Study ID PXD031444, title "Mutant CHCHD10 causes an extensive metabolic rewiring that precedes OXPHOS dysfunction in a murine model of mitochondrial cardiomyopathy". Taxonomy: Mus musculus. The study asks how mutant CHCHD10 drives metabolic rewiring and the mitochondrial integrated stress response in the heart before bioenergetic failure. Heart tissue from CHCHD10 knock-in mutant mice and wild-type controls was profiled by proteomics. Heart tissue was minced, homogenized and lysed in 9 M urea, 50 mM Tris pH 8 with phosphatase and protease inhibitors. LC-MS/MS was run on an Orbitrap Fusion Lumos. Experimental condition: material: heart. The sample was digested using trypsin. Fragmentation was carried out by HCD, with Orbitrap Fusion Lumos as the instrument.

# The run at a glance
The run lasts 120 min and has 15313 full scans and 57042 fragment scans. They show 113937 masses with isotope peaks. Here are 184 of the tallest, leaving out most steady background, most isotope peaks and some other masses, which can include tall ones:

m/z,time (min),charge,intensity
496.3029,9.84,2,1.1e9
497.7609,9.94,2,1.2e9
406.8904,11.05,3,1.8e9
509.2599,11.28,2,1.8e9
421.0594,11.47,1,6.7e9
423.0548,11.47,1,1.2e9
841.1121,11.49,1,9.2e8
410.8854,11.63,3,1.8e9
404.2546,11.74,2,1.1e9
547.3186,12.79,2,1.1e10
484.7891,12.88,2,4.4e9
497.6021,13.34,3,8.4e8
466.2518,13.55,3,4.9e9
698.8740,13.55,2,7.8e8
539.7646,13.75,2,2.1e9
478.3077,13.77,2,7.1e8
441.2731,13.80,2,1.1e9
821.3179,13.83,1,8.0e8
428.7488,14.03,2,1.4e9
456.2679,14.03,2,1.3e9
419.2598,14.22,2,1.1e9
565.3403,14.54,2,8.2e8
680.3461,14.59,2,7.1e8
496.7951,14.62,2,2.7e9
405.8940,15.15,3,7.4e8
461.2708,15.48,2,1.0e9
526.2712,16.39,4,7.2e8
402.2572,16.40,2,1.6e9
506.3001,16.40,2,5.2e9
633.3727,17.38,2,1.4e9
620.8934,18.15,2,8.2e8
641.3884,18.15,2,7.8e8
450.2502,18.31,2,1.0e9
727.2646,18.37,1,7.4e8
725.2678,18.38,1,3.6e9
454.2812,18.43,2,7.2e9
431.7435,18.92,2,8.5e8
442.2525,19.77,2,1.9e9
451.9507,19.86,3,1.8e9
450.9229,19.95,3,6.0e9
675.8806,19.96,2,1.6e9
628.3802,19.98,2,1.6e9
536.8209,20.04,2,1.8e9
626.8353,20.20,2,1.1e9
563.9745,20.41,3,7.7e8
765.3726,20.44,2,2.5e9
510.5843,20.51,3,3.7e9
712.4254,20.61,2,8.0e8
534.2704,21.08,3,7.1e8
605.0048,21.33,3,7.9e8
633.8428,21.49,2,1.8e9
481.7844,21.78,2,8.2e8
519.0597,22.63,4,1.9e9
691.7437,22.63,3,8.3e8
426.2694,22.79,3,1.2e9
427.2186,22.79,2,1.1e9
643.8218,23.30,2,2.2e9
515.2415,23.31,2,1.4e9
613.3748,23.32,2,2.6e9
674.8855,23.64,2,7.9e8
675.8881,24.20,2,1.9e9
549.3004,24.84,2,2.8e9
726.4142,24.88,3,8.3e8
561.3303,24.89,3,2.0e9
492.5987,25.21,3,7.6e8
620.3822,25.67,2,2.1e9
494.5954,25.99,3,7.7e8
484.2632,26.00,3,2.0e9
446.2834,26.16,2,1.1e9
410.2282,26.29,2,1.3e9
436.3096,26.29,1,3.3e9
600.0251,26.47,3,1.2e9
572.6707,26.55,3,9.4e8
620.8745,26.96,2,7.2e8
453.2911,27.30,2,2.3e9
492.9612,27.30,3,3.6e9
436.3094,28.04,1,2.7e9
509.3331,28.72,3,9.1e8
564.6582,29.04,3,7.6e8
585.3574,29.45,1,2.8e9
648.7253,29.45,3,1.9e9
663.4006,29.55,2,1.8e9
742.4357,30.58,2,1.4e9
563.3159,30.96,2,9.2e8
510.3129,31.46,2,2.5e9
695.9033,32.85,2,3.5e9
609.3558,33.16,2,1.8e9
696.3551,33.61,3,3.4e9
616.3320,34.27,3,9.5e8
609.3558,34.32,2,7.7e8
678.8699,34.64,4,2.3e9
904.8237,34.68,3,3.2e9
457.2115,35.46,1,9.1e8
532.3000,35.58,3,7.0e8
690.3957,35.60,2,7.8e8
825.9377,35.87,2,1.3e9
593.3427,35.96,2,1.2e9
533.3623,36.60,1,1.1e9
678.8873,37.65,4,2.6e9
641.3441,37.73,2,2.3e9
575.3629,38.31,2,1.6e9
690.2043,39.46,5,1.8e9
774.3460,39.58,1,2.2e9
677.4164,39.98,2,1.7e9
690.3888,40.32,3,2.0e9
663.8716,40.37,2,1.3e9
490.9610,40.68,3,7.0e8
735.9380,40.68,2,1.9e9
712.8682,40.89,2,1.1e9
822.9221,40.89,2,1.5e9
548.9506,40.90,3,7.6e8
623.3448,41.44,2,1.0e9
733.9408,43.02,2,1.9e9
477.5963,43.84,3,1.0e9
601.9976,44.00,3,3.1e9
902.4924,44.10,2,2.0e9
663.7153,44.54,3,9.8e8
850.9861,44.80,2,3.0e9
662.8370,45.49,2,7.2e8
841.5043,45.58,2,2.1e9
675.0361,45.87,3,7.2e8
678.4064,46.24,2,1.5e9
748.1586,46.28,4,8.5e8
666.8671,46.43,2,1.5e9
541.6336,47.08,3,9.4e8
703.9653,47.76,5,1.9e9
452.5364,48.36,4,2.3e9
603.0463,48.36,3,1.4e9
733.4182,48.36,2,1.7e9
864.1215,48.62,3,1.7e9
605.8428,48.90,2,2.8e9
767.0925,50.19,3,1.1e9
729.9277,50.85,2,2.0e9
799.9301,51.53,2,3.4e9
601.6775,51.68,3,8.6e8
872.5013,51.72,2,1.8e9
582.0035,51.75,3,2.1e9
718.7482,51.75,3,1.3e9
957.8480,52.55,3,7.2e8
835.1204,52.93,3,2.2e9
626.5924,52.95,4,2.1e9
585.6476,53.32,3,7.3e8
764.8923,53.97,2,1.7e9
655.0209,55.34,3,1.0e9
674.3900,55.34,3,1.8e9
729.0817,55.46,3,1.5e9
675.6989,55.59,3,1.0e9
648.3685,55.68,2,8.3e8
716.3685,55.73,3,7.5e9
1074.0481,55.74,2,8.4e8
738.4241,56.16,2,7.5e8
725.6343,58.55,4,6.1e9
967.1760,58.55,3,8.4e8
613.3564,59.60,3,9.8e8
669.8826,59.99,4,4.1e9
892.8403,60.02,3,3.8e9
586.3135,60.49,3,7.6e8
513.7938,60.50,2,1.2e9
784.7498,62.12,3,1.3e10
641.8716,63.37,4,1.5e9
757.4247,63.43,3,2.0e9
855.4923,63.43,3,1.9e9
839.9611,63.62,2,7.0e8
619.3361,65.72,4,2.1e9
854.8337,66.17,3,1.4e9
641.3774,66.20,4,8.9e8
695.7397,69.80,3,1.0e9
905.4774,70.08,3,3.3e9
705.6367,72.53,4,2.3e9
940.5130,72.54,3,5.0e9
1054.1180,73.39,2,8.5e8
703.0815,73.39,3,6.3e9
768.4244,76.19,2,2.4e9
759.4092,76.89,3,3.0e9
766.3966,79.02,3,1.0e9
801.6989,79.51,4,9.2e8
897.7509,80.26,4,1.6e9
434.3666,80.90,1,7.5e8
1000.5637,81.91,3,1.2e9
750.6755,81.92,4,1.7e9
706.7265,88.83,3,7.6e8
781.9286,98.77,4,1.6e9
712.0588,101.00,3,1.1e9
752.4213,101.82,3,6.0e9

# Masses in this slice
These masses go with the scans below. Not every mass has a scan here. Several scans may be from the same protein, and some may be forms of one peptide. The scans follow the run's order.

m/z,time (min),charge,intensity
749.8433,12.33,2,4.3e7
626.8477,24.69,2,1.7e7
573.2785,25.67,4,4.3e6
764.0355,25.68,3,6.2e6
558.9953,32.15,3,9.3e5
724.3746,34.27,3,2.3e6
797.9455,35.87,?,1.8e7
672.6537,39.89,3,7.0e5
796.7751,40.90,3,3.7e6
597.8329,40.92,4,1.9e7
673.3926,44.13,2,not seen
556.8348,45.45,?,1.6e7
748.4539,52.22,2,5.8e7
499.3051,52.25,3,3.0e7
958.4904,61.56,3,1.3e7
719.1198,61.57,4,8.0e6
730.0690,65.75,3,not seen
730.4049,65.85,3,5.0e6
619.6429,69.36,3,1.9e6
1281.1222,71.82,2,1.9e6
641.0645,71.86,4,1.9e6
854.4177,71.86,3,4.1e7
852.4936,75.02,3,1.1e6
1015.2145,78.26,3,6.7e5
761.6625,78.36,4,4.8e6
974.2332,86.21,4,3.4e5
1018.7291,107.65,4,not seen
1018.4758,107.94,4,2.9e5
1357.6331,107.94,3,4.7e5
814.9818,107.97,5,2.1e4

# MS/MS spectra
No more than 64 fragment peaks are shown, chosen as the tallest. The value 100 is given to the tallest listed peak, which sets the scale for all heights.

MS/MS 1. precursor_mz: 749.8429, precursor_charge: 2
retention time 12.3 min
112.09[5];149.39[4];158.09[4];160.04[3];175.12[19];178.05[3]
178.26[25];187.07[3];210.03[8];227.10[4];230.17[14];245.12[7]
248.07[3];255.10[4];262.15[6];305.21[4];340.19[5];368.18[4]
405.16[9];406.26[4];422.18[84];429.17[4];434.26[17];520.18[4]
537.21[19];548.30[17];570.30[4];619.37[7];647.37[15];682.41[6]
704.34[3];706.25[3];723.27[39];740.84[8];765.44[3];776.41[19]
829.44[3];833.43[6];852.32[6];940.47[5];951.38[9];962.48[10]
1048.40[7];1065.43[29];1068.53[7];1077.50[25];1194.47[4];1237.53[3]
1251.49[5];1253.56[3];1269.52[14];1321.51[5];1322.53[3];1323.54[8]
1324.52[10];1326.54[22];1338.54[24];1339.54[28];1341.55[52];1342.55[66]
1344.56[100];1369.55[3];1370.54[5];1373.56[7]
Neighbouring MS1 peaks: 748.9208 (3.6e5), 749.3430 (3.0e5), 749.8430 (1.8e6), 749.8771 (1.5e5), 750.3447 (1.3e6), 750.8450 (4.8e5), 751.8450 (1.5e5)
Candidates, best first: {"(+304.21)-ENVEGEDC(+57.02)SR": "very strong, 99%"}
Annotated peaks: 175.12 y1, 262.15 y2, 422.18 y3, 537.21 y4, 723.27 y6, 852.32 y7, 951.38 y8, 1065.43 y9, 434.26 b1, 548.30 b2, 647.37 b3, 776.41 b4, 833.43 b5, 962.48 b6, 1077.50 b7, 1237.53 b8, 158.09 y1-NH3, 245.12 y2-NH3, 405.16 y3-NH3, 520.18 y4-NH3, 706.25 y6-NH3, 1048.40 y9-NH3, 406.26 a1, 619.37 a3, 740.84 p-H2O^2, 187.07 EG internal, 248.07 C(+57.02)S internal, 112.09 immonium R-NH3, 305.21 whole tag

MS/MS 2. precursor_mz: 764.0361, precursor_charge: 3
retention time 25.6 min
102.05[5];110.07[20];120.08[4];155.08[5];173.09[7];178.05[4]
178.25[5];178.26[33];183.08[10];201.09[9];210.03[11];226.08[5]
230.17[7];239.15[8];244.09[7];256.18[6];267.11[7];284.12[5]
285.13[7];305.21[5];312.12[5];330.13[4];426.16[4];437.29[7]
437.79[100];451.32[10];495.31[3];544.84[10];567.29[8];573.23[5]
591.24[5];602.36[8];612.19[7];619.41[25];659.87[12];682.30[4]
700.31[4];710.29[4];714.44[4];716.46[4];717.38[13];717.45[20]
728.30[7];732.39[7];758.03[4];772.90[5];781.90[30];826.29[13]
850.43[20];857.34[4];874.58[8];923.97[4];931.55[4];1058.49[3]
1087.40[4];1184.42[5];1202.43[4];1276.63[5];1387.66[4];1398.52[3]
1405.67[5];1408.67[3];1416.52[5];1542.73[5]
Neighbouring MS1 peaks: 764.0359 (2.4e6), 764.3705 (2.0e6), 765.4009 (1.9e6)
Candidates, best first: {"EAENFHEDDDVDVRPAK(+304.21)": "very strong, 99%"}
Annotated peaks: 451.32 y1, 619.41 y3, 874.58 y5, 437.79 y5^2, 495.31 y6^2, 544.84 y7^2, 602.36 y8^2, 659.87 y9^2, 717.38 y10^2, 781.90 y11^2, 850.43 y12^2, 923.97 y13^2, 201.09 b2, 330.13 b3, 591.24 b5, 728.30 b6, 857.34 b7, 1087.40 b9, 1202.43 b10, 1416.52 b12, 772.90 y11-H2O^2, 183.08 b2-H2O, 312.12 b3-H2O, 426.16 b4-H2O, 573.23 b5-H2O, 710.29 b6-H2O, 1184.42 b10-H2O, 102.05 a1, 173.09 a2, 700.31 a6, 758.03 p-H2O^3, 226.08 EN-H2O internal, 244.09 EN internal, 256.18 VR internal, 267.11 HE internal, 285.13 FH internal, 110.07 immonium H, 120.08 immonium F, 305.21 whole tag

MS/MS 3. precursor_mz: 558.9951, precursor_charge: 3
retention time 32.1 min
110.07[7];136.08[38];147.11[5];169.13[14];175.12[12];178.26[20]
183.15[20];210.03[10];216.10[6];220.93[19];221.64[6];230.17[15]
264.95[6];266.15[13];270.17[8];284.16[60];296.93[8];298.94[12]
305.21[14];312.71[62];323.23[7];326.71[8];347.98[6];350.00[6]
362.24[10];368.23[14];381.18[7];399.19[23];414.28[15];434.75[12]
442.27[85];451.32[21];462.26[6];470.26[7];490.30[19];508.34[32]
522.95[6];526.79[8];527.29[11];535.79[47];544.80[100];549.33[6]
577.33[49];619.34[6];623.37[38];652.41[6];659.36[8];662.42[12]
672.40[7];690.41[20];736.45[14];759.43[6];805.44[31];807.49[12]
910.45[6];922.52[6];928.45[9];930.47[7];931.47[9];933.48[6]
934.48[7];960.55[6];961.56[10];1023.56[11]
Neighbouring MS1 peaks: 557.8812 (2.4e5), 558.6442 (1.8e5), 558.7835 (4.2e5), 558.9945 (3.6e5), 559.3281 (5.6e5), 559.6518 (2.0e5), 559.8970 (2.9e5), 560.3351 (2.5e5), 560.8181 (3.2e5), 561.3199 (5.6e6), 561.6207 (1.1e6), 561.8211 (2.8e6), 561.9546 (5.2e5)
Candidates, best first: {"(+304.21)-HPITN(+0.98)AIDGK(+304.21)": "very strong, 99%"}
Annotated peaks: 451.32 y1, 508.34 y2, 623.37 y3, 736.45 y4, 807.49 y5, 922.52 y6, 1023.56 y7, 442.27 b1, 221.64 b1^2, 270.17 b2^2, 652.41 b3, 326.71 b3^2, 434.75 b5^2, 470.26 b6^2, 368.23 b4-H2O^2, 414.28 a1, 110.07 immonium H, 305.21 whole tag

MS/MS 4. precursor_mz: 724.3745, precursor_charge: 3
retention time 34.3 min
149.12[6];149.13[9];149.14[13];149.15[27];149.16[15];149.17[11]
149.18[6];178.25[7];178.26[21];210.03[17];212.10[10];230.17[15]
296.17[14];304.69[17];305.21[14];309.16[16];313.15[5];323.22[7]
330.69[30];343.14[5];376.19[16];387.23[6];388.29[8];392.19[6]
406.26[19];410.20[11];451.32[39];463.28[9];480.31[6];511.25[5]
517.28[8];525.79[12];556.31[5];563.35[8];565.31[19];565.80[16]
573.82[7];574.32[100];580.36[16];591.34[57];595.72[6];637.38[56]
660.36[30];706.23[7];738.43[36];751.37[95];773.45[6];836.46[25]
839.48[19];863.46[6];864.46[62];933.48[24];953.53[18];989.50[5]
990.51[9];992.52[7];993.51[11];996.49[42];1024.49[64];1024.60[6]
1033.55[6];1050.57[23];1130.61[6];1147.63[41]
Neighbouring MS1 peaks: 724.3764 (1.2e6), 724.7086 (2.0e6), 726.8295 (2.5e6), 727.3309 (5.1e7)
Candidates, best first: {"(+304.21)-TGQC(+57.02)IC(+57.02)PPNTTGEK(+304.21)": "very strong, 99%"}
Annotated peaks: 451.32 y1, 580.36 y2, 637.38 y3, 738.43 y4, 839.48 y5, 953.53 y6, 1050.57 y7, 525.79 y7^2, 1147.63 y8, 574.32 y8^2, 406.26 b1, 463.28 b2, 591.34 b3, 751.37 b4, 864.46 b5, 1024.49 b6, 1033.55 y7-NH3, 517.28 y7-NH3^2, 1130.61 y8-NH3, 565.31 y8-H2O^2, 565.80 y8-NH3^2, 563.35 a3, 836.46 a5, 996.49 a6, 212.10 PN internal, 309.16 PPN internal, 313.15 PNT internal, 410.20 PPNT internal, 511.25 PPNTT internal, 305.21 whole tag

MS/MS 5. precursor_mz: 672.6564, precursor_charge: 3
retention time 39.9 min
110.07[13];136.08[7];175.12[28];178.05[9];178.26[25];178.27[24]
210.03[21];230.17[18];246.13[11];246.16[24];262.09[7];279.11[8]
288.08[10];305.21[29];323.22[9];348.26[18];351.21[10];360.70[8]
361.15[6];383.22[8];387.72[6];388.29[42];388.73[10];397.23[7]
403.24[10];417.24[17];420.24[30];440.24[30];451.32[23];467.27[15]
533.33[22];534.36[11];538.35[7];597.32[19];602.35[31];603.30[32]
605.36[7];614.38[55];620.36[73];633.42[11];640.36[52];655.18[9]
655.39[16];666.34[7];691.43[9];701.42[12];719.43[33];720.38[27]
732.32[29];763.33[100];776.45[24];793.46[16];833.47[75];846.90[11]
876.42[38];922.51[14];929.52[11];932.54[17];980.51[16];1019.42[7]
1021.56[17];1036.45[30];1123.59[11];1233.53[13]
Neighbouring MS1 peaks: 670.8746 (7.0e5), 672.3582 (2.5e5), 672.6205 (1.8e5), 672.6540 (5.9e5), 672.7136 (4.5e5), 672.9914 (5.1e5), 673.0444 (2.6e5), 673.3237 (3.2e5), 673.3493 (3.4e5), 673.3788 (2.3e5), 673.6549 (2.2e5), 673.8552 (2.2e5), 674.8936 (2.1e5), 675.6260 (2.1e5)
Candidates, best first: {"(+304.21)-DISVGGM(+15.99)C(+57.02)IC(+57.02)YGHAR": "very strong, 99%"}
Annotated peaks: 175.12 y1, 246.16 y2, 383.22 y3, 440.24 y4, 603.30 y5, 763.33 y6, 876.42 y7, 1036.45 y8, 420.24 b1, 533.33 b2, 620.36 b3, 719.43 b4, 776.45 b5, 833.47 b6, 980.51 b7, 1019.42 y8-NH3, 1233.53 y11-CH4SO, 602.35 b3-H2O, 701.42 b4-H2O, 691.43 a4, 262.09 GGM(+15.99) internal, 361.15 VGGM(+15.99) internal, 110.07 immonium H, 136.08 immonium Y, 305.21 whole tag

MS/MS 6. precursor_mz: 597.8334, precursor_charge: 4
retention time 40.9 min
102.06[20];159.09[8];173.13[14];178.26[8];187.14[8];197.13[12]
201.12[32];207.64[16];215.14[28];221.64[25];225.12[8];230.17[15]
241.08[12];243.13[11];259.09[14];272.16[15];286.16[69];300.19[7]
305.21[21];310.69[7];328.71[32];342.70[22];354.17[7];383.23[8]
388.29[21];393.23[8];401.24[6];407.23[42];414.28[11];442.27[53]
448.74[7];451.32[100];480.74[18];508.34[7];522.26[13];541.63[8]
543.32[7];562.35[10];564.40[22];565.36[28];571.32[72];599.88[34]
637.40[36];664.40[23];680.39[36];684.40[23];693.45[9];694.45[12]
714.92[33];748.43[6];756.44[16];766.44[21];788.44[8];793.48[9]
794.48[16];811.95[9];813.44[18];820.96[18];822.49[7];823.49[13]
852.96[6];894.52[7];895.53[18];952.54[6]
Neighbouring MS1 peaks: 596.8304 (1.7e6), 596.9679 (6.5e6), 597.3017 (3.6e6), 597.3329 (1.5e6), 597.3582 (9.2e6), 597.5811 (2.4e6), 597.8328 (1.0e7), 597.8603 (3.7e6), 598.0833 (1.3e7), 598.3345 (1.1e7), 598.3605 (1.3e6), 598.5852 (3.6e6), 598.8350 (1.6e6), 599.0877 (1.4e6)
Candidates, best first: {"(+304.21)-HEIEM(+15.99)TEK(+304.21)EWK(+304.21)": "very strong, 99%"}
Annotated peaks: 451.32 y1, 637.40 y2, 766.44 y3, 599.88 y4^2, 664.40 y5^2, 714.92 y6^2, 788.44 y7^2, 852.96 y8^2, 442.27 b1, 221.64 b1^2, 571.32 b2, 286.16 b2^2, 684.40 b3, 342.70 b3^2, 813.44 b4, 407.23 b4^2, 480.74 b5^2, 541.63 b8^3, 310.69 y2-NH3^2, 748.43 y3-H2O, 756.44 y7-CH4SO^2, 820.96 y8-CH4SO^2, 522.26 b6-H2O^2, 414.28 a1, 543.32 a2, 215.14 EI-CO internal, 225.12 EI-H2O internal, 243.13 EI internal, 562.35 EK(+304.21) internal, 102.06 immonium E, 159.09 immonium W, 305.21 whole tag

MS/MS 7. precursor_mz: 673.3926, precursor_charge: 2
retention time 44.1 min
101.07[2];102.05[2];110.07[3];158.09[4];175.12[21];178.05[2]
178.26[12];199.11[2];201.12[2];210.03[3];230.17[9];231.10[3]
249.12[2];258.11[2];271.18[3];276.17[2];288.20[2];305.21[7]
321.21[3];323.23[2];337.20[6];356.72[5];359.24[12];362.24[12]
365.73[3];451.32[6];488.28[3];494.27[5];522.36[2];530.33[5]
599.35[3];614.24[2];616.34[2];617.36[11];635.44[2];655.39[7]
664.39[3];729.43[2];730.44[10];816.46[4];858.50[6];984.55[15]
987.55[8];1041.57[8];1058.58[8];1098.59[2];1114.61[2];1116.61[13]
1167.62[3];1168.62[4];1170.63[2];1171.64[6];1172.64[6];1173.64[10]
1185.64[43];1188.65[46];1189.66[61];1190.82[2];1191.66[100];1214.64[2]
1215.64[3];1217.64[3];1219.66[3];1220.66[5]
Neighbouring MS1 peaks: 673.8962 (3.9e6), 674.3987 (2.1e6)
Candidates, best first: {"(+304.21)-GPASLQEAIR": "very strong, 99%"}
Annotated peaks: 175.12 y1, 288.20 y2, 359.24 y3, 488.28 y4, 616.34 y5, 729.43 y6, 816.46 y7, 984.55 y9, 362.24 b1, 530.33 b3, 617.36 b4, 730.44 b5, 858.50 b6, 987.55 b7, 1058.58 b8, 158.09 y1-NH3, 271.18 y2-NH3, 599.35 b4-H2O, 664.39 p-H2O^2, 101.07 immonium Q, 102.05 immonium E, 305.21 whole tag

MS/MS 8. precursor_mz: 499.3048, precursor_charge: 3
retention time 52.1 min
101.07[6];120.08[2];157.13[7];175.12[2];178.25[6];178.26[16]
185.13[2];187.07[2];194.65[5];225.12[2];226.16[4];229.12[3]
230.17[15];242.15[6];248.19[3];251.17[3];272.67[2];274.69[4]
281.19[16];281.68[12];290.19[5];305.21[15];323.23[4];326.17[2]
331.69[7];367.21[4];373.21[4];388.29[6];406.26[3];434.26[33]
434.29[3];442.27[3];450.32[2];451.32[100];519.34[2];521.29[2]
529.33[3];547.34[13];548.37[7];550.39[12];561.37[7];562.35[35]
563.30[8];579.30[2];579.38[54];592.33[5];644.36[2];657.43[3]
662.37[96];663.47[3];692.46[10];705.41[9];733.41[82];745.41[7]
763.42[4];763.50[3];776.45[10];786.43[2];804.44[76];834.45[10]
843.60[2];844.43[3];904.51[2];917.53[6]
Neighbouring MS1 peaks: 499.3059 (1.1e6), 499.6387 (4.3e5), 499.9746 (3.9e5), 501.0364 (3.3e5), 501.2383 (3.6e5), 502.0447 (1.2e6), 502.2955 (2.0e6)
Candidates, best first: {"(+304.21)-EIDAALQK(+304.21)": "very strong, 99%"}
Annotated peaks: 451.32 y1, 226.16 y1^2, 579.38 y2, 290.19 y2^2, 692.46 y3, 763.50 y4, 434.26 b1, 547.34 b2, 662.37 b3, 733.41 b4, 804.44 b5, 917.53 b6, 434.29 y1-NH3, 561.37 y2-H2O, 562.35 y2-NH3, 281.68 y2-NH3^2, 529.33 b2-H2O, 644.36 b3-H2O, 786.43 b5-H2O, 406.26 a1, 519.34 a2, 705.41 a4, 776.45 a5, 157.13 AL-CO internal, 185.13 AL internal, 187.07 DA internal, 229.12 ID internal, 242.15 LQ internal, 101.07 immonium Q, 305.21 whole tag

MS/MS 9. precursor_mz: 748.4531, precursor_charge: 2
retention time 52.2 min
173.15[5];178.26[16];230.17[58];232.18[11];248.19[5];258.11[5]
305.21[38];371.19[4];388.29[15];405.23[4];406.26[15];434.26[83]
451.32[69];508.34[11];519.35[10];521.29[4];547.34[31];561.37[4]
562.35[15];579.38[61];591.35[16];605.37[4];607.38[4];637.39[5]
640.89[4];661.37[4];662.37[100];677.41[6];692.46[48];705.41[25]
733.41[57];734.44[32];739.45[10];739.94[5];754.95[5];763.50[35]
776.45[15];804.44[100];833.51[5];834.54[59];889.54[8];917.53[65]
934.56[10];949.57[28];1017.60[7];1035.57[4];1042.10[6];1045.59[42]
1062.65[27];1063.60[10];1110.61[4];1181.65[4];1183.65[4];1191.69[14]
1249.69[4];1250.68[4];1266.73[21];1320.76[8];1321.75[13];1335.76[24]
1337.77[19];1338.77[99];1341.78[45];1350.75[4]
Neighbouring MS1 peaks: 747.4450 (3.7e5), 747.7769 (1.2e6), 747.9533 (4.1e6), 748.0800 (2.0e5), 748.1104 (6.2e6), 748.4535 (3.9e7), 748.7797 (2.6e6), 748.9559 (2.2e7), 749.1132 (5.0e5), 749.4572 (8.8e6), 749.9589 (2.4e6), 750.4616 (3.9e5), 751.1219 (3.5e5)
Same neutral mass as scan 8, at another charge and at about the same time. The peaks in common include that scan's b3, b4, b5, b6, y1, y2, y3 and y4.
Candidates, best first: {"(+304.21)-EIDAALQK(+304.21)": "very strong, 99%"}
Annotated peaks: 451.32 y1, 579.38 y2, 692.46 y3, 763.50 y4, 834.54 y5, 949.57 y6, 1062.65 y7, 434.26 b1, 547.34 b2, 662.37 b3, 733.41 b4, 804.44 b5, 917.53 b6, 1045.59 b7, 561.37 y2-H2O, 562.35 y2-NH3, 406.26 a1, 519.35 a2, 705.41 a4, 776.45 a5, 1017.60 a7, 739.45 p-H2O^2, 739.94 p-NH3^2, 258.11 DAA internal, 371.19 IDAA internal, 305.21 whole tag

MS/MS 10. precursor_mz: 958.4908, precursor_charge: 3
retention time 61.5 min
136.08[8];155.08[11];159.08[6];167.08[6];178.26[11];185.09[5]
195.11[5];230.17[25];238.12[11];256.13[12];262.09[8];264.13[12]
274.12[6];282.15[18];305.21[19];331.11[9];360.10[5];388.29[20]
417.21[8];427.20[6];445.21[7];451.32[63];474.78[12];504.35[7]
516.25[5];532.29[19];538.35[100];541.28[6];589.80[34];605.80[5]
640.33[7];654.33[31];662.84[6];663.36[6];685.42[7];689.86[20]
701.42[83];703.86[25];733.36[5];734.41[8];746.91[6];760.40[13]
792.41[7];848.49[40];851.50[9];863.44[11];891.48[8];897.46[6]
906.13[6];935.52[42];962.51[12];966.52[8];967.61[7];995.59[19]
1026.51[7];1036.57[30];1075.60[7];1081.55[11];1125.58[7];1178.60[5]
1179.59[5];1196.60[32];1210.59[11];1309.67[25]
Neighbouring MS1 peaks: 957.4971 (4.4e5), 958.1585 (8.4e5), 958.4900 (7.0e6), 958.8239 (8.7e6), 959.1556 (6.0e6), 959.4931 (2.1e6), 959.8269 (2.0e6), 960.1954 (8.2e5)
Candidates, best first: {"TGPPSYAK(+304.21)DDEVIC(+57.02)TSFYSK(+304.21)": "very strong, 99%"}
Annotated peaks: 451.32 y1, 538.35 y2, 701.42 y3, 848.49 y4, 935.52 y5, 1036.57 y6, 1196.60 y7, 1309.67 y8, 159.08 b2, 256.13 b3, 733.36 b11^2, 238.12 b3-H2O, 155.08 GP internal, 167.08 PS-H2O internal, 185.09 PS internal, 195.11 PP internal, 262.09 C(+57.02)T internal, 264.13 PPS-H2O internal, 274.12 IC(+57.02) internal, 282.15 PPS internal, 360.10 DDE internal, 445.21 PPSY internal, 504.35 AK(+304.21) internal, 516.25 PPSYA internal, 663.36 K(+304.21)DD internal, 734.41 AK(+304.21)DD internal, 792.41 K(+304.21)DDE internal, 851.50 PSYAK(+304.21) internal, 966.52 PSYAK(+304.21)D internal, 136.08 immonium Y, 305.21 whole tag

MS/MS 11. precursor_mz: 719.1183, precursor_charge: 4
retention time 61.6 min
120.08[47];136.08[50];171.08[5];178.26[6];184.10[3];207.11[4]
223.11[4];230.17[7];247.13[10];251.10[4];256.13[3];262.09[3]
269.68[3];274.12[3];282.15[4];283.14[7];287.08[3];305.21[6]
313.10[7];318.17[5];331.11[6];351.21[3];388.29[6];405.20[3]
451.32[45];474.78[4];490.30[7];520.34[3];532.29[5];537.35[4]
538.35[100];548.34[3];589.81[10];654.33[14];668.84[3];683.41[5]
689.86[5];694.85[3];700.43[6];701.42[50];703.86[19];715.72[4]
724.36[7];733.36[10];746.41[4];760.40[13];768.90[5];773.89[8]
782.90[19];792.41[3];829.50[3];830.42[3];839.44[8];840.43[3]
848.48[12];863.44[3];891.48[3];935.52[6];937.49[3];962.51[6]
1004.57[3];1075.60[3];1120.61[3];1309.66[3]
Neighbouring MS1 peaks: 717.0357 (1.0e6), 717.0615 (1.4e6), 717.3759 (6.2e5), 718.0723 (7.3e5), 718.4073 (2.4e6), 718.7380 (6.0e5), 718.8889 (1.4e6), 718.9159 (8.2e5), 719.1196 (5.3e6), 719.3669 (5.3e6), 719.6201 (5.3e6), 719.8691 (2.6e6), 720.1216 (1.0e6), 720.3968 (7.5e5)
Same neutral mass as scan 10, in a different charge state and at about the same time. Recurring here: that scan's b3, b11^2, y1, y2, y3, y4 and y5.
Candidates, best first: {"TGPPSYAK(+304.21)DDEVIC(+57.02)TSFYSK(+304.21)": "very strong, 99%"}
Annotated peaks: 451.32 y1, 538.35 y2, 269.68 y2^2, 701.42 y3, 351.21 y3^2, 848.48 y4, 935.52 y5, 256.13 b3, 668.84 b10^2, 733.36 b11^2, 782.90 b12^2, 839.44 b13^2, 520.34 y2-H2O, 683.41 y3-H2O, 724.36 b11-H2O^2, 773.89 b12-H2O^2, 223.11 SY-CO internal, 251.10 SY internal, 262.09 C(+57.02)T internal, 274.12 IC(+57.02) internal, 282.15 PPS internal, 548.34 K(+304.21)D internal, 792.41 K(+304.21)DDE internal, 120.08 immonium F, 136.08 immonium Y, 305.21 whole tag

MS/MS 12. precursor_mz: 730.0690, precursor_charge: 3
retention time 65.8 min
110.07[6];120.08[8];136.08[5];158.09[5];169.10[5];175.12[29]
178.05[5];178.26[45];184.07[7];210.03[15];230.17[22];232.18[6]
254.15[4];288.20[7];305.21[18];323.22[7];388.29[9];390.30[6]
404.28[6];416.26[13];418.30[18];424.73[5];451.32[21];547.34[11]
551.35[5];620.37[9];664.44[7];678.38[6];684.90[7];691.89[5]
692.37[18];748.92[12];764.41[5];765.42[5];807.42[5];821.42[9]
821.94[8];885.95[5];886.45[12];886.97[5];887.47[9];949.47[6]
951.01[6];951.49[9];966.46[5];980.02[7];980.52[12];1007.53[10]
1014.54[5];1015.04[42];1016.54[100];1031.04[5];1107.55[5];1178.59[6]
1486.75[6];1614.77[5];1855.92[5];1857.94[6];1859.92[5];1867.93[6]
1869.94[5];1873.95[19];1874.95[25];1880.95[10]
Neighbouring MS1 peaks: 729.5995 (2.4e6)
Candidates, best first: {"(+304.21)-LEMEK(+304.21)QEFEQLR": "very strong, 99%"}
Annotated peaks: 175.12 y1, 288.20 y2, 416.26 y3, 692.37 y5, 949.47 y7, 885.95 y11^2, 418.30 b1, 547.34 b2, 678.38 b3, 807.42 b4, 620.37 b5^2, 748.92 b7^2, 886.97 b9^2, 951.01 b10^2, 158.09 y1-NH3, 390.30 a1, 120.08 immonium F, 305.21 whole tag, 887.47 b9^2 13C

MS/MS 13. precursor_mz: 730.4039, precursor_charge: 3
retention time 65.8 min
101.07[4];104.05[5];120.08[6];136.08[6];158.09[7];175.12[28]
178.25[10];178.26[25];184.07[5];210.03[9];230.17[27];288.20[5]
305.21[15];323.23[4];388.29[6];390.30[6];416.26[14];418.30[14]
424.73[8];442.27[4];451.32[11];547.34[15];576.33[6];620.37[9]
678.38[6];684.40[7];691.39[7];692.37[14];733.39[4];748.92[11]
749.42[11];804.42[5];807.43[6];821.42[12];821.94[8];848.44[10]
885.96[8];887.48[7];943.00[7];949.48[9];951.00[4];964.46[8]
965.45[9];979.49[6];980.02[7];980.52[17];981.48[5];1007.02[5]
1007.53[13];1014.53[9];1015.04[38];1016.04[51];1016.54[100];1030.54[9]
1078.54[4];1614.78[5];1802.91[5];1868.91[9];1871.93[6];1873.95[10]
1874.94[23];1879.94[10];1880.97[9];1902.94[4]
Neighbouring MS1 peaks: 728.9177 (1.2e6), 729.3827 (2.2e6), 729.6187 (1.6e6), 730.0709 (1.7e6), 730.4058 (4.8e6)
Candidates, best first: {"(+304.21)-LEMEK(+304.21)QEFEQLR with an M+1 precursor": "very strong, 99%"}
Annotated peaks: 175.12 y1, 288.20 y2, 416.26 y3, 692.37 y5, 821.42 y6, 949.48 y7, 691.39 y8^2, 885.96 y11^2, 418.30 b1, 547.34 b2, 678.38 b3, 807.43 b4, 620.37 b5^2, 684.40 b6^2, 748.92 b7^2, 951.00 b10^2, 158.09 y1-NH3, 390.30 a1, 101.07 immonium Q, 104.05 immonium M, 120.08 immonium F, 305.21 whole tag, 749.42 b7^2 13C

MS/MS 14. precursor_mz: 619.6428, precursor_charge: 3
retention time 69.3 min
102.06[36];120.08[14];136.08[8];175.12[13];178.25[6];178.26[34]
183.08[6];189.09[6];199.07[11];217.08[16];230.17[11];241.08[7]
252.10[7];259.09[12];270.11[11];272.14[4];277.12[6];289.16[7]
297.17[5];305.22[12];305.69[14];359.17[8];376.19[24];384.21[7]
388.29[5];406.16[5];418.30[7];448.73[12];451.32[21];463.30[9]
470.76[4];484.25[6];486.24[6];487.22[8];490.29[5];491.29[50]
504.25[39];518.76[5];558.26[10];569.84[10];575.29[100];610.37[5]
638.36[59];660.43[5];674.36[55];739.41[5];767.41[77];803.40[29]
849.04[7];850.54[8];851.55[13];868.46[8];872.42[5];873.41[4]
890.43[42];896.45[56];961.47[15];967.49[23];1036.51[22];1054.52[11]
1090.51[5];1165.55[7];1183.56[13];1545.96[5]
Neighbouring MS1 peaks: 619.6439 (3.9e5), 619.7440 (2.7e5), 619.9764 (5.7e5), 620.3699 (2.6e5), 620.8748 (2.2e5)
Candidates, best first: {"(+304.21)-WFEEASEVAQSNR": "very strong, 99%"}
Annotated peaks: 175.12 y1, 289.16 y2, 376.19 y3, 504.25 y4, 575.29 y5, 674.36 y6, 803.40 y7, 890.43 y8, 961.47 y9, 1090.51 y10, 491.29 b1, 638.36 b2, 767.41 b3, 896.45 b4, 967.49 b5, 1054.52 b6, 1183.56 b7, 272.14 y2-NH3, 359.17 y3-NH3, 486.24 y4-H2O, 487.22 y4-NH3, 558.26 y5-NH3, 872.42 y8-H2O, 873.41 y8-NH3, 1036.51 b6-H2O, 1165.55 b7-H2O, 463.30 a1, 610.37 a2, 739.41 a3, 868.46 a4, 189.09 SE-CO internal, 199.07 SE-H2O internal, 217.08 SE internal, 241.08 EE-H2O internal, 259.09 EE internal, 277.12 FE internal, 406.16 FEE internal, 102.06 immonium E, 120.08 immonium F, 305.22 whole tag

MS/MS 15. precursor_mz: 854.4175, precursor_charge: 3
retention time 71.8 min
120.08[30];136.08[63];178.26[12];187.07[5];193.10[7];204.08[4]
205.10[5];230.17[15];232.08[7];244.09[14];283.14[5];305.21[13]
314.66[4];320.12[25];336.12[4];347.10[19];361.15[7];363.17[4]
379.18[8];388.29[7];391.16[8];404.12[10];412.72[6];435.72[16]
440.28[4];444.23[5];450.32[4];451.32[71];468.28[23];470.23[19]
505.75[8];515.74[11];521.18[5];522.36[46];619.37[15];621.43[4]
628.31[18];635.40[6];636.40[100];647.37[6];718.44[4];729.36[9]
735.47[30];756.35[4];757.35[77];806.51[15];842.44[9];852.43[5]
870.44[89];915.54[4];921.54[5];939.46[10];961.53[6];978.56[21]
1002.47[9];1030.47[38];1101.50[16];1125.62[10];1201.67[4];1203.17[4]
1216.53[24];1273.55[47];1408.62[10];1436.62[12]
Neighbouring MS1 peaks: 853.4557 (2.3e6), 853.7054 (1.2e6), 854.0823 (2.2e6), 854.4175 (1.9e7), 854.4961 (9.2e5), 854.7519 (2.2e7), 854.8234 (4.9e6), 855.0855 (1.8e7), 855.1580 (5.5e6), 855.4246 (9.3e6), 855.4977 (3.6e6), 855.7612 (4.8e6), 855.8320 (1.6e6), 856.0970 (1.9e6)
Candidates, best first: {"(+304.21)-YC(+57.02)ELC(+57.02)ADGYFGDAVNAK(+304.21)": "very strong, 99%"}
Annotated peaks: 451.32 y1, 522.36 y2, 636.40 y3, 735.47 y4, 806.51 y5, 921.54 y6, 978.56 y7, 1125.62 y8, 468.28 b1, 628.31 b2, 757.35 b3, 870.44 b4, 1030.47 b5, 1101.50 b6, 1216.53 b7, 1273.55 b8, 1436.62 b9, 619.37 y3-NH3, 718.44 y4-NH3, 961.53 y7-NH3, 852.43 b4-H2O, 440.28 a1, 729.36 a3, 842.44 a4, 1002.47 a5, 1408.62 a9, 187.07 AD internal, 204.08 C(+57.02)A-CO internal, 205.10 FG internal, 232.08 C(+57.02)A internal, 244.09 ADG internal, 320.12 FGD internal, 336.12 DGY internal, 347.10 C(+57.02)AD internal, 391.16 FGDA internal, 404.12 C(+57.02)ADG internal, 120.08 immonium F, 136.08 immonium Y, 305.21 whole tag

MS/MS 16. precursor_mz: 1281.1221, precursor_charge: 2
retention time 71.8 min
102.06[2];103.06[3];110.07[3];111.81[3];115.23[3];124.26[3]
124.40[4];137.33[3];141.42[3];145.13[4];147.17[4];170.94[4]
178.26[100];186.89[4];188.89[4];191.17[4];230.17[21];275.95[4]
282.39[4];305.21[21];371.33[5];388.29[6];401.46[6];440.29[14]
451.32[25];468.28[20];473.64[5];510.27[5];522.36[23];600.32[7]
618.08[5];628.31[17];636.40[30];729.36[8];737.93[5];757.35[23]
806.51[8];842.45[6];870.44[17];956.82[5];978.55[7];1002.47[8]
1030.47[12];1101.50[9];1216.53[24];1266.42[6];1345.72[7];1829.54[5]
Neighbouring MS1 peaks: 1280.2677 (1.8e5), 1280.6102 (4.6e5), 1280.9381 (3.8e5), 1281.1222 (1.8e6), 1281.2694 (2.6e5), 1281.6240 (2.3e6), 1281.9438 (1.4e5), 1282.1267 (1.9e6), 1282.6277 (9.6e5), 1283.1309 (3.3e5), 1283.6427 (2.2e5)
The same neutral mass as scan 15, at another charge and at about the same time. Shared peaks include that scan's b5, b6, b7, y1, y2, y3, y5 and y7.
Candidates, best first: {"(+304.21)-YC(+57.02)ELC(+57.02)ADGYFGDAVNAK(+304.21)": "very strong, 99%"}
Annotated peaks: 451.32 y1, 522.36 y2, 636.40 y3, 806.51 y5, 978.55 y7, 1345.72 y10, 468.28 b1, 628.31 b2, 757.35 b3, 870.44 b4, 1030.47 b5, 1101.50 b6, 1216.53 b7, 440.29 a1, 600.32 a2, 729.36 a3, 842.45 a4, 1002.47 a5, 305.21 whole tag

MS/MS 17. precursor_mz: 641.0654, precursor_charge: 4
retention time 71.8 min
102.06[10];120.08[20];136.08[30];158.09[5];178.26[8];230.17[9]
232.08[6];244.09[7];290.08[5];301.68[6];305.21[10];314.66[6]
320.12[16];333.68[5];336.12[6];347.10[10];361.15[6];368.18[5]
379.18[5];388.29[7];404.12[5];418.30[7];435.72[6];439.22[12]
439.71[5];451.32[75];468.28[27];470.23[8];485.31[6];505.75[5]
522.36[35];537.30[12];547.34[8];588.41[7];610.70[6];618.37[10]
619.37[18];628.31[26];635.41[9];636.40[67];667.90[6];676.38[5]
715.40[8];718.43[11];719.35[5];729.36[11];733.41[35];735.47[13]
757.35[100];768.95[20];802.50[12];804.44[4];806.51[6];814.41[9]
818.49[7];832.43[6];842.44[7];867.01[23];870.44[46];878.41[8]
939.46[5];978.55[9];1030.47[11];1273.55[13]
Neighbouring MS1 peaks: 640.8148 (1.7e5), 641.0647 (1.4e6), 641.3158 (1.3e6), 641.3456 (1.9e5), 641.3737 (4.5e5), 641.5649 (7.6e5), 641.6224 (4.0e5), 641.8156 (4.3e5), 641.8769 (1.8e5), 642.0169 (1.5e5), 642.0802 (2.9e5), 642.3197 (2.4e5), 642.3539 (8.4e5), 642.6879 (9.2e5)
The same neutral mass as scan 15, in a different charge state and at about the same time. The peaks in common include that scan's b5, b8, y1, y2, y3, y4, y5 and y7.
Candidates, best first: {"(+304.21)-YC(+57.02)ELC(+57.02)ADGYFGDAVNAK(+304.21)": "very strong, 99%"}
Annotated peaks: 451.32 y1, 522.36 y2, 636.40 y3, 735.47 y4, 806.51 y5, 978.55 y7, 468.28 b1, 628.31 b2, 757.35 b3, 870.44 b4, 1030.47 b5, 1273.55 b8, 619.37 y3-NH3, 729.36 a3, 842.44 a4, 232.08 C(+57.02)A internal, 244.09 ADG internal, 290.08 C(+57.02)E internal, 320.12 FGD internal, 336.12 DGY internal, 347.10 C(+57.02)AD internal, 404.12 C(+57.02)ADG internal, 102.06 immonium E, 120.08 immonium F, 136.08 immonium Y, 305.21 whole tag

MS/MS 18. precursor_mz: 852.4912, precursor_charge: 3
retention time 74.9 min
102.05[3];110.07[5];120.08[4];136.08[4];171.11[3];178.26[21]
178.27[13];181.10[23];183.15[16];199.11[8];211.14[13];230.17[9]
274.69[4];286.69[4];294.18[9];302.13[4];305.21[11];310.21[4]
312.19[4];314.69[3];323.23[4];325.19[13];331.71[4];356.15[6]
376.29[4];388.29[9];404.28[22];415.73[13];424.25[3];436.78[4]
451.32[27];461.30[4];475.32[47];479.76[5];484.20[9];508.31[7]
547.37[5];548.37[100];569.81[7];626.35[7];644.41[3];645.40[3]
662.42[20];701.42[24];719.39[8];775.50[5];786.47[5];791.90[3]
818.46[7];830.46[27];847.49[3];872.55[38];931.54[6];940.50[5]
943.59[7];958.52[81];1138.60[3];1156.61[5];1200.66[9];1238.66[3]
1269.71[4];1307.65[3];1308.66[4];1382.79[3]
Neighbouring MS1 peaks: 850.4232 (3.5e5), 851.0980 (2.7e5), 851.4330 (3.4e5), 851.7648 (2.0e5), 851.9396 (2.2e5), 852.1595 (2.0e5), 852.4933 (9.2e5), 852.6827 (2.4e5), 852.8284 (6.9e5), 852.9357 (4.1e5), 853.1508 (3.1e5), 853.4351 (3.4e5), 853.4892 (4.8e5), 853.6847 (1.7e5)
Candidates, best first: {"(+304.21)-VAPEEQPTLLTEAPLNPK(+304.21)": "moderate, 75%"}
Annotated peaks: 451.32 y1, 548.37 y2, 274.69 y2^2, 662.42 y3, 331.71 y3^2, 775.50 y4, 872.55 y5, 436.78 y5^2, 943.59 y6, 404.28 b1, 475.32 b2, 701.42 b4, 830.46 b5, 958.52 b6, 1156.61 b8, 1269.71 b9, 1382.79 b10, 644.41 y3-H2O, 940.50 b6-H2O, 1138.60 b8-H2O, 376.29 a1, 171.11 PT-CO internal, 181.10 PT-H2O internal, 183.15 PL-CO internal, 199.11 PT internal, 211.14 PL internal, 294.18 PTL-H2O internal, 302.13 TEA internal, 312.19 PTL internal, 325.19 PLN internal, 356.15 PEE internal, 484.20 PEEQ internal, 102.05 immonium E, 305.21 whole tag

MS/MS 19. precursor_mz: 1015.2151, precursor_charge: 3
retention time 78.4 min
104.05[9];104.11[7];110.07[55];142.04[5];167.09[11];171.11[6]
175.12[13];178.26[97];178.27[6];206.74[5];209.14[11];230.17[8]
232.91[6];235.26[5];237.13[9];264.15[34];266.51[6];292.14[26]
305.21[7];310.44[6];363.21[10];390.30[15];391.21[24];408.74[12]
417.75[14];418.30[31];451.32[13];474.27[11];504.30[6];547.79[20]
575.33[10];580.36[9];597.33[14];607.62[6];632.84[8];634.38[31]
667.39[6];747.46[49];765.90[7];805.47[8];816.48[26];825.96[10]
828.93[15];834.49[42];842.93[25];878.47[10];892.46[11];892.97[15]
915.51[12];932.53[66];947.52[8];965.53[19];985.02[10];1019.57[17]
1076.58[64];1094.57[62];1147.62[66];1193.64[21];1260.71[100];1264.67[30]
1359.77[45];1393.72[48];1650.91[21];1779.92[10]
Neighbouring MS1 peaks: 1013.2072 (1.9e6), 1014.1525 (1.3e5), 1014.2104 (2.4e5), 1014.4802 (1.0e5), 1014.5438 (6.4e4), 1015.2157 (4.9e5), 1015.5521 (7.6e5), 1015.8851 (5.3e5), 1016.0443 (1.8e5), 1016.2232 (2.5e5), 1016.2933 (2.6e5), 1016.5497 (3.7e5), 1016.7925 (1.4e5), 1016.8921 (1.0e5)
Candidates, best first: {"(+304.21)-ISEISMEVAEPGHVLAGSPPAHLIER": "very strong, 99%"}
Annotated peaks: 175.12 y1, 667.39 y5, 932.53 y8, 1019.57 y9, 1076.58 y10, 1147.62 y11, 1260.71 y12, 1359.77 y13, 1650.91 y16, 825.96 y16^2, 418.30 b1, 634.38 b3, 747.46 b4, 834.49 b5, 965.53 b6, 1094.57 b7, 1193.64 b8, 1264.67 b9, 1393.72 b10, 842.93 b13^2, 892.46 b14^2, 915.51 y8-NH3, 816.48 b5-H2O, 947.52 b6-H2O, 390.30 a1, 171.11 VA internal, 209.14 HV-CO internal, 237.13 HV internal, 292.14 PGH internal, 391.21 PGHV internal, 504.30 PGHVL internal, 575.33 PGHVLA internal, 104.05 immonium M, 110.07 immonium H, 305.21 whole tag, 892.97 b14^2 13C

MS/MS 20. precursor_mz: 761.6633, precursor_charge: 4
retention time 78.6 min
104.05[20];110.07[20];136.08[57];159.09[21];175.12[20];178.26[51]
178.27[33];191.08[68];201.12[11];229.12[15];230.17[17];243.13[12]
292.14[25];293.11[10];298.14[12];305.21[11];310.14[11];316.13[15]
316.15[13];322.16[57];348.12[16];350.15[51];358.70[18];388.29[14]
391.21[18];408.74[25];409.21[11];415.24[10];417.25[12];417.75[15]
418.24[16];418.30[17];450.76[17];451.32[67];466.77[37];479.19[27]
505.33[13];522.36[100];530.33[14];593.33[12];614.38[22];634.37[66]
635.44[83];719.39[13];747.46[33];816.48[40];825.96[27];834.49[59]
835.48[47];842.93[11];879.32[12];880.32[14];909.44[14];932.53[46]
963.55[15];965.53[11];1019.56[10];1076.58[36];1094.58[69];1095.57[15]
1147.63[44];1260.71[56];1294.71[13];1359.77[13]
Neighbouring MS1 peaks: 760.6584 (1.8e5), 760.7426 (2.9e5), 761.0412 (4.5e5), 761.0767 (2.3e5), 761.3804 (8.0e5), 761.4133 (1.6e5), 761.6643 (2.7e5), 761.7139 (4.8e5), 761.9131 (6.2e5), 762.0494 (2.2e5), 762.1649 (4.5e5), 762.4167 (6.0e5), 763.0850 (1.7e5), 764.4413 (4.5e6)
The same neutral mass as scan 19, in a different charge state and at about the same time. Shared peaks include that scan's y1, y8, y9, y10, y11, y12, y13 and y16^2.
Candidates, best first: {"(+304.21)-ISEISMEVAEPGHVLAGSPPAHLIER": "very strong, 99%"}
Annotated peaks: 175.12 y1, 417.25 y3, 530.33 y4, 835.48 y7, 418.24 y7^2, 932.53 y8, 466.77 y8^2, 1019.56 y9, 1076.58 y10, 1147.63 y11, 1260.71 y12, 1359.77 y13, 825.96 y16^2, 418.30 b1, 505.33 b2, 634.37 b3, 747.46 b4, 834.49 b5, 965.53 b6, 1094.58 b7, 842.93 b13^2, 816.48 b5-H2O, 201.12 IS internal, 229.12 EV internal, 243.13 EI internal, 292.14 PGH internal, 298.14 AEP internal, 348.12 SME internal, 391.21 PGHV internal, 104.05 immonium M, 110.07 immonium H, 305.21 whole tag

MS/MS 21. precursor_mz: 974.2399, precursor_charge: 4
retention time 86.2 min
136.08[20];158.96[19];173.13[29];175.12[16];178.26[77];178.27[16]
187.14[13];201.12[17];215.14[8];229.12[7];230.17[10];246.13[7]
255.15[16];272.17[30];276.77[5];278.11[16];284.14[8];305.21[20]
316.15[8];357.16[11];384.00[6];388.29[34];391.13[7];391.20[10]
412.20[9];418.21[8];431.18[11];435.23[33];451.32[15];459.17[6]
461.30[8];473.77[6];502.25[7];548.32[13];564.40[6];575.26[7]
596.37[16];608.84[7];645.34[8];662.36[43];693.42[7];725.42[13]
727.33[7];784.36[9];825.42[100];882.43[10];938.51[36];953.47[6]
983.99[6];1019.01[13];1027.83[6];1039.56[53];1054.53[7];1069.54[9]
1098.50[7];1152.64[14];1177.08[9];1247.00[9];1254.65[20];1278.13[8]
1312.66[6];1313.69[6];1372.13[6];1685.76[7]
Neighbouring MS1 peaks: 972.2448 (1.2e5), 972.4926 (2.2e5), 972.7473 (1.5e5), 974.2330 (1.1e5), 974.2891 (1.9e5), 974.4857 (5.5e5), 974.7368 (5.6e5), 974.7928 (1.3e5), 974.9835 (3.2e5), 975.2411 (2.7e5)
Candidates, best first: {"SLDDVEYK(+304.21)PWQYHAVTDTEC(+57.02)LTLYNIYPR": "strong, 90%"}
Annotated peaks: 175.12 y1, 272.17 y2, 435.23 y3, 548.32 y4, 662.36 y5, 825.42 y6, 938.51 y7, 1039.56 y8, 1152.64 y9, 1312.66 y10, 201.12 b2, 316.15 b3, 431.18 b4, 1254.65 b8, 1019.01 b14^2, 255.15 y2-NH3, 418.21 y3-NH3, 645.34 y5-NH3, 173.13 a2, 187.14 LT-CO internal, 215.14 LT internal, 229.12 LD internal, 278.11 YN internal, 284.14 PW internal, 391.13 TEC(+57.02) internal, 391.20 LYN internal, 412.20 PWQ internal, 459.17 DDVE internal, 575.26 PWQY internal, 596.37 YK(+304.21) internal, 725.42 EYK(+304.21) internal, 136.08 immonium Y, 305.21 whole tag

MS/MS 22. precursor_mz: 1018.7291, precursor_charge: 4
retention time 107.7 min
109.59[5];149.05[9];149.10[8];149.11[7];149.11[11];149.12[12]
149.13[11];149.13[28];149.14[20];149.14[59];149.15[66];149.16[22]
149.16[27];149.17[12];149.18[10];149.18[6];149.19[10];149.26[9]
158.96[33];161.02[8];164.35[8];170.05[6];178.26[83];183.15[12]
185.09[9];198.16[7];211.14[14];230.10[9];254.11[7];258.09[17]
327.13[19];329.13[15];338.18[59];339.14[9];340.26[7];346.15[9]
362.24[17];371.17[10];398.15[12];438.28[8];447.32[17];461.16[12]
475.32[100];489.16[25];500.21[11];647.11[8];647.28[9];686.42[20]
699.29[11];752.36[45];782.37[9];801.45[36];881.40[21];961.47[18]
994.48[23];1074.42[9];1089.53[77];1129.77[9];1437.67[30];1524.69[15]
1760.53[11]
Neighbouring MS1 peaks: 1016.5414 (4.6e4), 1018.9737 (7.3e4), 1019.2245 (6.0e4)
Candidates, best first: {"(+304.21)-GLPNDC(+57.02)QPC(+57.02)AC(+57.02)PLISPSNNFSPSC(+57.02)VLEGLEDYR with an M+1 precursor": "strong, 85%"}
Annotated peaks: 338.18 y2, 752.36 y6, 881.40 y7, 994.48 y8, 1437.67 y12, 1524.69 y13, 362.24 b1, 475.32 b2, 686.42 b4, 801.45 b5, 961.47 b6, 1089.53 b7, 447.32 a2, 327.13 PND internal, 329.13 PC(+57.02)A internal, 371.17 C(+57.02)PL internal, 489.16 PC(+57.02)AC(+57.02) internal, 647.28 PSNNFS internal, 699.29 PC(+57.02)AC(+57.02)PL internal

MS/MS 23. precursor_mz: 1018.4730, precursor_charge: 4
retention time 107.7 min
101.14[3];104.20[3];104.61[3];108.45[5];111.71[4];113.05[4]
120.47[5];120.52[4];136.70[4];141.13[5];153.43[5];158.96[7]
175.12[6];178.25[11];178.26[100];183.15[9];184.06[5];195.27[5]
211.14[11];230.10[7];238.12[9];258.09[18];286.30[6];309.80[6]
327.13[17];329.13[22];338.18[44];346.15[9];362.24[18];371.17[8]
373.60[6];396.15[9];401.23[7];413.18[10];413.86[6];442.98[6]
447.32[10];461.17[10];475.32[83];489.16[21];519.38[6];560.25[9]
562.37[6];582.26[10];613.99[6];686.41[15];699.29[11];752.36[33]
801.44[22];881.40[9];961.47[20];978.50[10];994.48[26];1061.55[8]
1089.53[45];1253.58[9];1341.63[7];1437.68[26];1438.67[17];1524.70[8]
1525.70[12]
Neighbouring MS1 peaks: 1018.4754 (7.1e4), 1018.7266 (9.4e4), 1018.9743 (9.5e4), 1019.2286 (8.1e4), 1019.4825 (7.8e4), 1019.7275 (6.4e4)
Candidates, best first: {"(+304.21)-GLPNDC(+57.02)QPC(+57.02)AC(+57.02)PLISPSNNFSPSC(+57.02)VLEGLEDYR": "strong, 90%"}
Annotated peaks: 175.12 y1, 338.18 y2, 582.26 y4, 752.36 y6, 881.40 y7, 994.48 y8, 1253.58 y10, 1437.68 y12, 1524.70 y13, 362.24 b1, 475.32 b2, 686.41 b4, 801.44 b5, 961.47 b6, 1089.53 b7, 447.32 a2, 183.15 LP-CO internal, 211.14 LP internal, 230.10 PC(+57.02)-CO internal, 258.09 PC(+57.02) internal, 327.13 PND internal, 329.13 PC(+57.02)A internal, 371.17 C(+57.02)PL internal, 413.18 PSNN internal, 489.16 PC(+57.02)AC(+57.02) internal, 560.25 PSNNF internal, 699.29 PC(+57.02)AC(+57.02)PL internal, 1525.70 y13 13C

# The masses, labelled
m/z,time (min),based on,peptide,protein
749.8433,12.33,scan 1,(+304.21)-ENVEGEDC(+57.02)SR,Lama2
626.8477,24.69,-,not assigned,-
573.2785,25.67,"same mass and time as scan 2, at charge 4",EAENFHEDDDVDVRPAK(+304.21),Nexn
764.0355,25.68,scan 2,EAENFHEDDDVDVRPAK(+304.21),Nexn
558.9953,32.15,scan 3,(+304.21)-HPITN(+0.98)AIDGK(+304.21),Lama2
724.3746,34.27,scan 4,(+304.21)-TGQC(+57.02)IC(+57.02)PPNTTGEK(+304.21),Lama2
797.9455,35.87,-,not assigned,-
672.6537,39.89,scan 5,(+304.21)-DISVGGM(+15.99)C(+57.02)IC(+57.02)YGHAR,Lama2
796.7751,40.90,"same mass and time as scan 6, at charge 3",(+304.21)-HEIEM(+15.99)TEK(+304.21)EWK(+304.21),Lama2
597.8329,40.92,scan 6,(+304.21)-HEIEM(+15.99)TEK(+304.21)EWK(+304.21),Lama2
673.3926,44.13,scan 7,(+304.21)-GPASLQEAIR,Ccdc51
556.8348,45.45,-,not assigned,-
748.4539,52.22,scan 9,(+304.21)-EIDAALQK(+304.21),Nexn
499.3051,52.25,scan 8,(+304.21)-EIDAALQK(+304.21),Nexn
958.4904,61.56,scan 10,TGPPSYAK(+304.21)DDEVIC(+57.02)TSFYSK(+304.21),Lama2
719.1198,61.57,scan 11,TGPPSYAK(+304.21)DDEVIC(+57.02)TSFYSK(+304.21),Lama2
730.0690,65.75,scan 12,(+304.21)-LEMEK(+304.21)QEFEQLR,Nexn
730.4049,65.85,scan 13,(+304.21)-LEMEK(+304.21)QEFEQLR with an M+1 precursor,Nexn
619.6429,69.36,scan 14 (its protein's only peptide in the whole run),(+304.21)-WFEEASEVAQSNR,Dcaf6 (rests on one peptide)
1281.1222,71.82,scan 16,(+304.21)-YC(+57.02)ELC(+57.02)ADGYFGDAVNAK(+304.21),Lama2
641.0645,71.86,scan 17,(+304.21)-YC(+57.02)ELC(+57.02)ADGYFGDAVNAK(+304.21),Lama2
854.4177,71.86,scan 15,(+304.21)-YC(+57.02)ELC(+57.02)ADGYFGDAVNAK(+304.21),Lama2
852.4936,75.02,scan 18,(+304.21)-VAPEEQPTLLTEAPLNPK(+304.21) (uncertain),-
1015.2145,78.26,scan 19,(+304.21)-ISEISMEVAEPGHVLAGSPPAHLIER,Lama2
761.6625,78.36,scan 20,(+304.21)-ISEISMEVAEPGHVLAGSPPAHLIER,Lama2
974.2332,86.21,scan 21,SLDDVEYK(+304.21)PWQYHAVTDTEC(+57.02)LTLYNIYPR,Lama2
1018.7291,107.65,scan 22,(+304.21)-GLPNDC(+57.02)QPC(+57.02)AC(+57.02)PLISPSNNFSPSC(+57.02)VLEGLEDYR with an M+1 precursor,Lama2
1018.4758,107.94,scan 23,(+304.21)-GLPNDC(+57.02)QPC(+57.02)AC(+57.02)PLISPSNNFSPSC(+57.02)VLEGLEDYR,Lama2
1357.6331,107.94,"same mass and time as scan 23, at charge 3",(+304.21)-GLPNDC(+57.02)QPC(+57.02)AC(+57.02)PLISPSNNFSPSC(+57.02)VLEGLEDYR,Lama2
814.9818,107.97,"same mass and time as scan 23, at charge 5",(+304.21)-GLPNDC(+57.02)QPC(+57.02)AC(+57.02)PLISPSNNFSPSC(+57.02)VLEGLEDYR,Lama2

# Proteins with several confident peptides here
- Scans 1, 3, 4, 5, 6, 10, 11, 15, 16, 17, 19, 20, 21, 22 and 23: 10 peptides of Laminin subunit alpha-2 (Lama2, Q60675). These scans cover residues 93-102, 153-201, 276-290, 486-495, 893-909, 1023-1036, 1298-1308, 1350-1375 and 1457-1489 of its 3118 residues.
- Scans 2, 8, 9, 12 and 13: 3 peptides of Nexilin (Nexn, Q7TPW1). These scans cover residues 332-343, 416-432 and 477-484 of its 607 residues.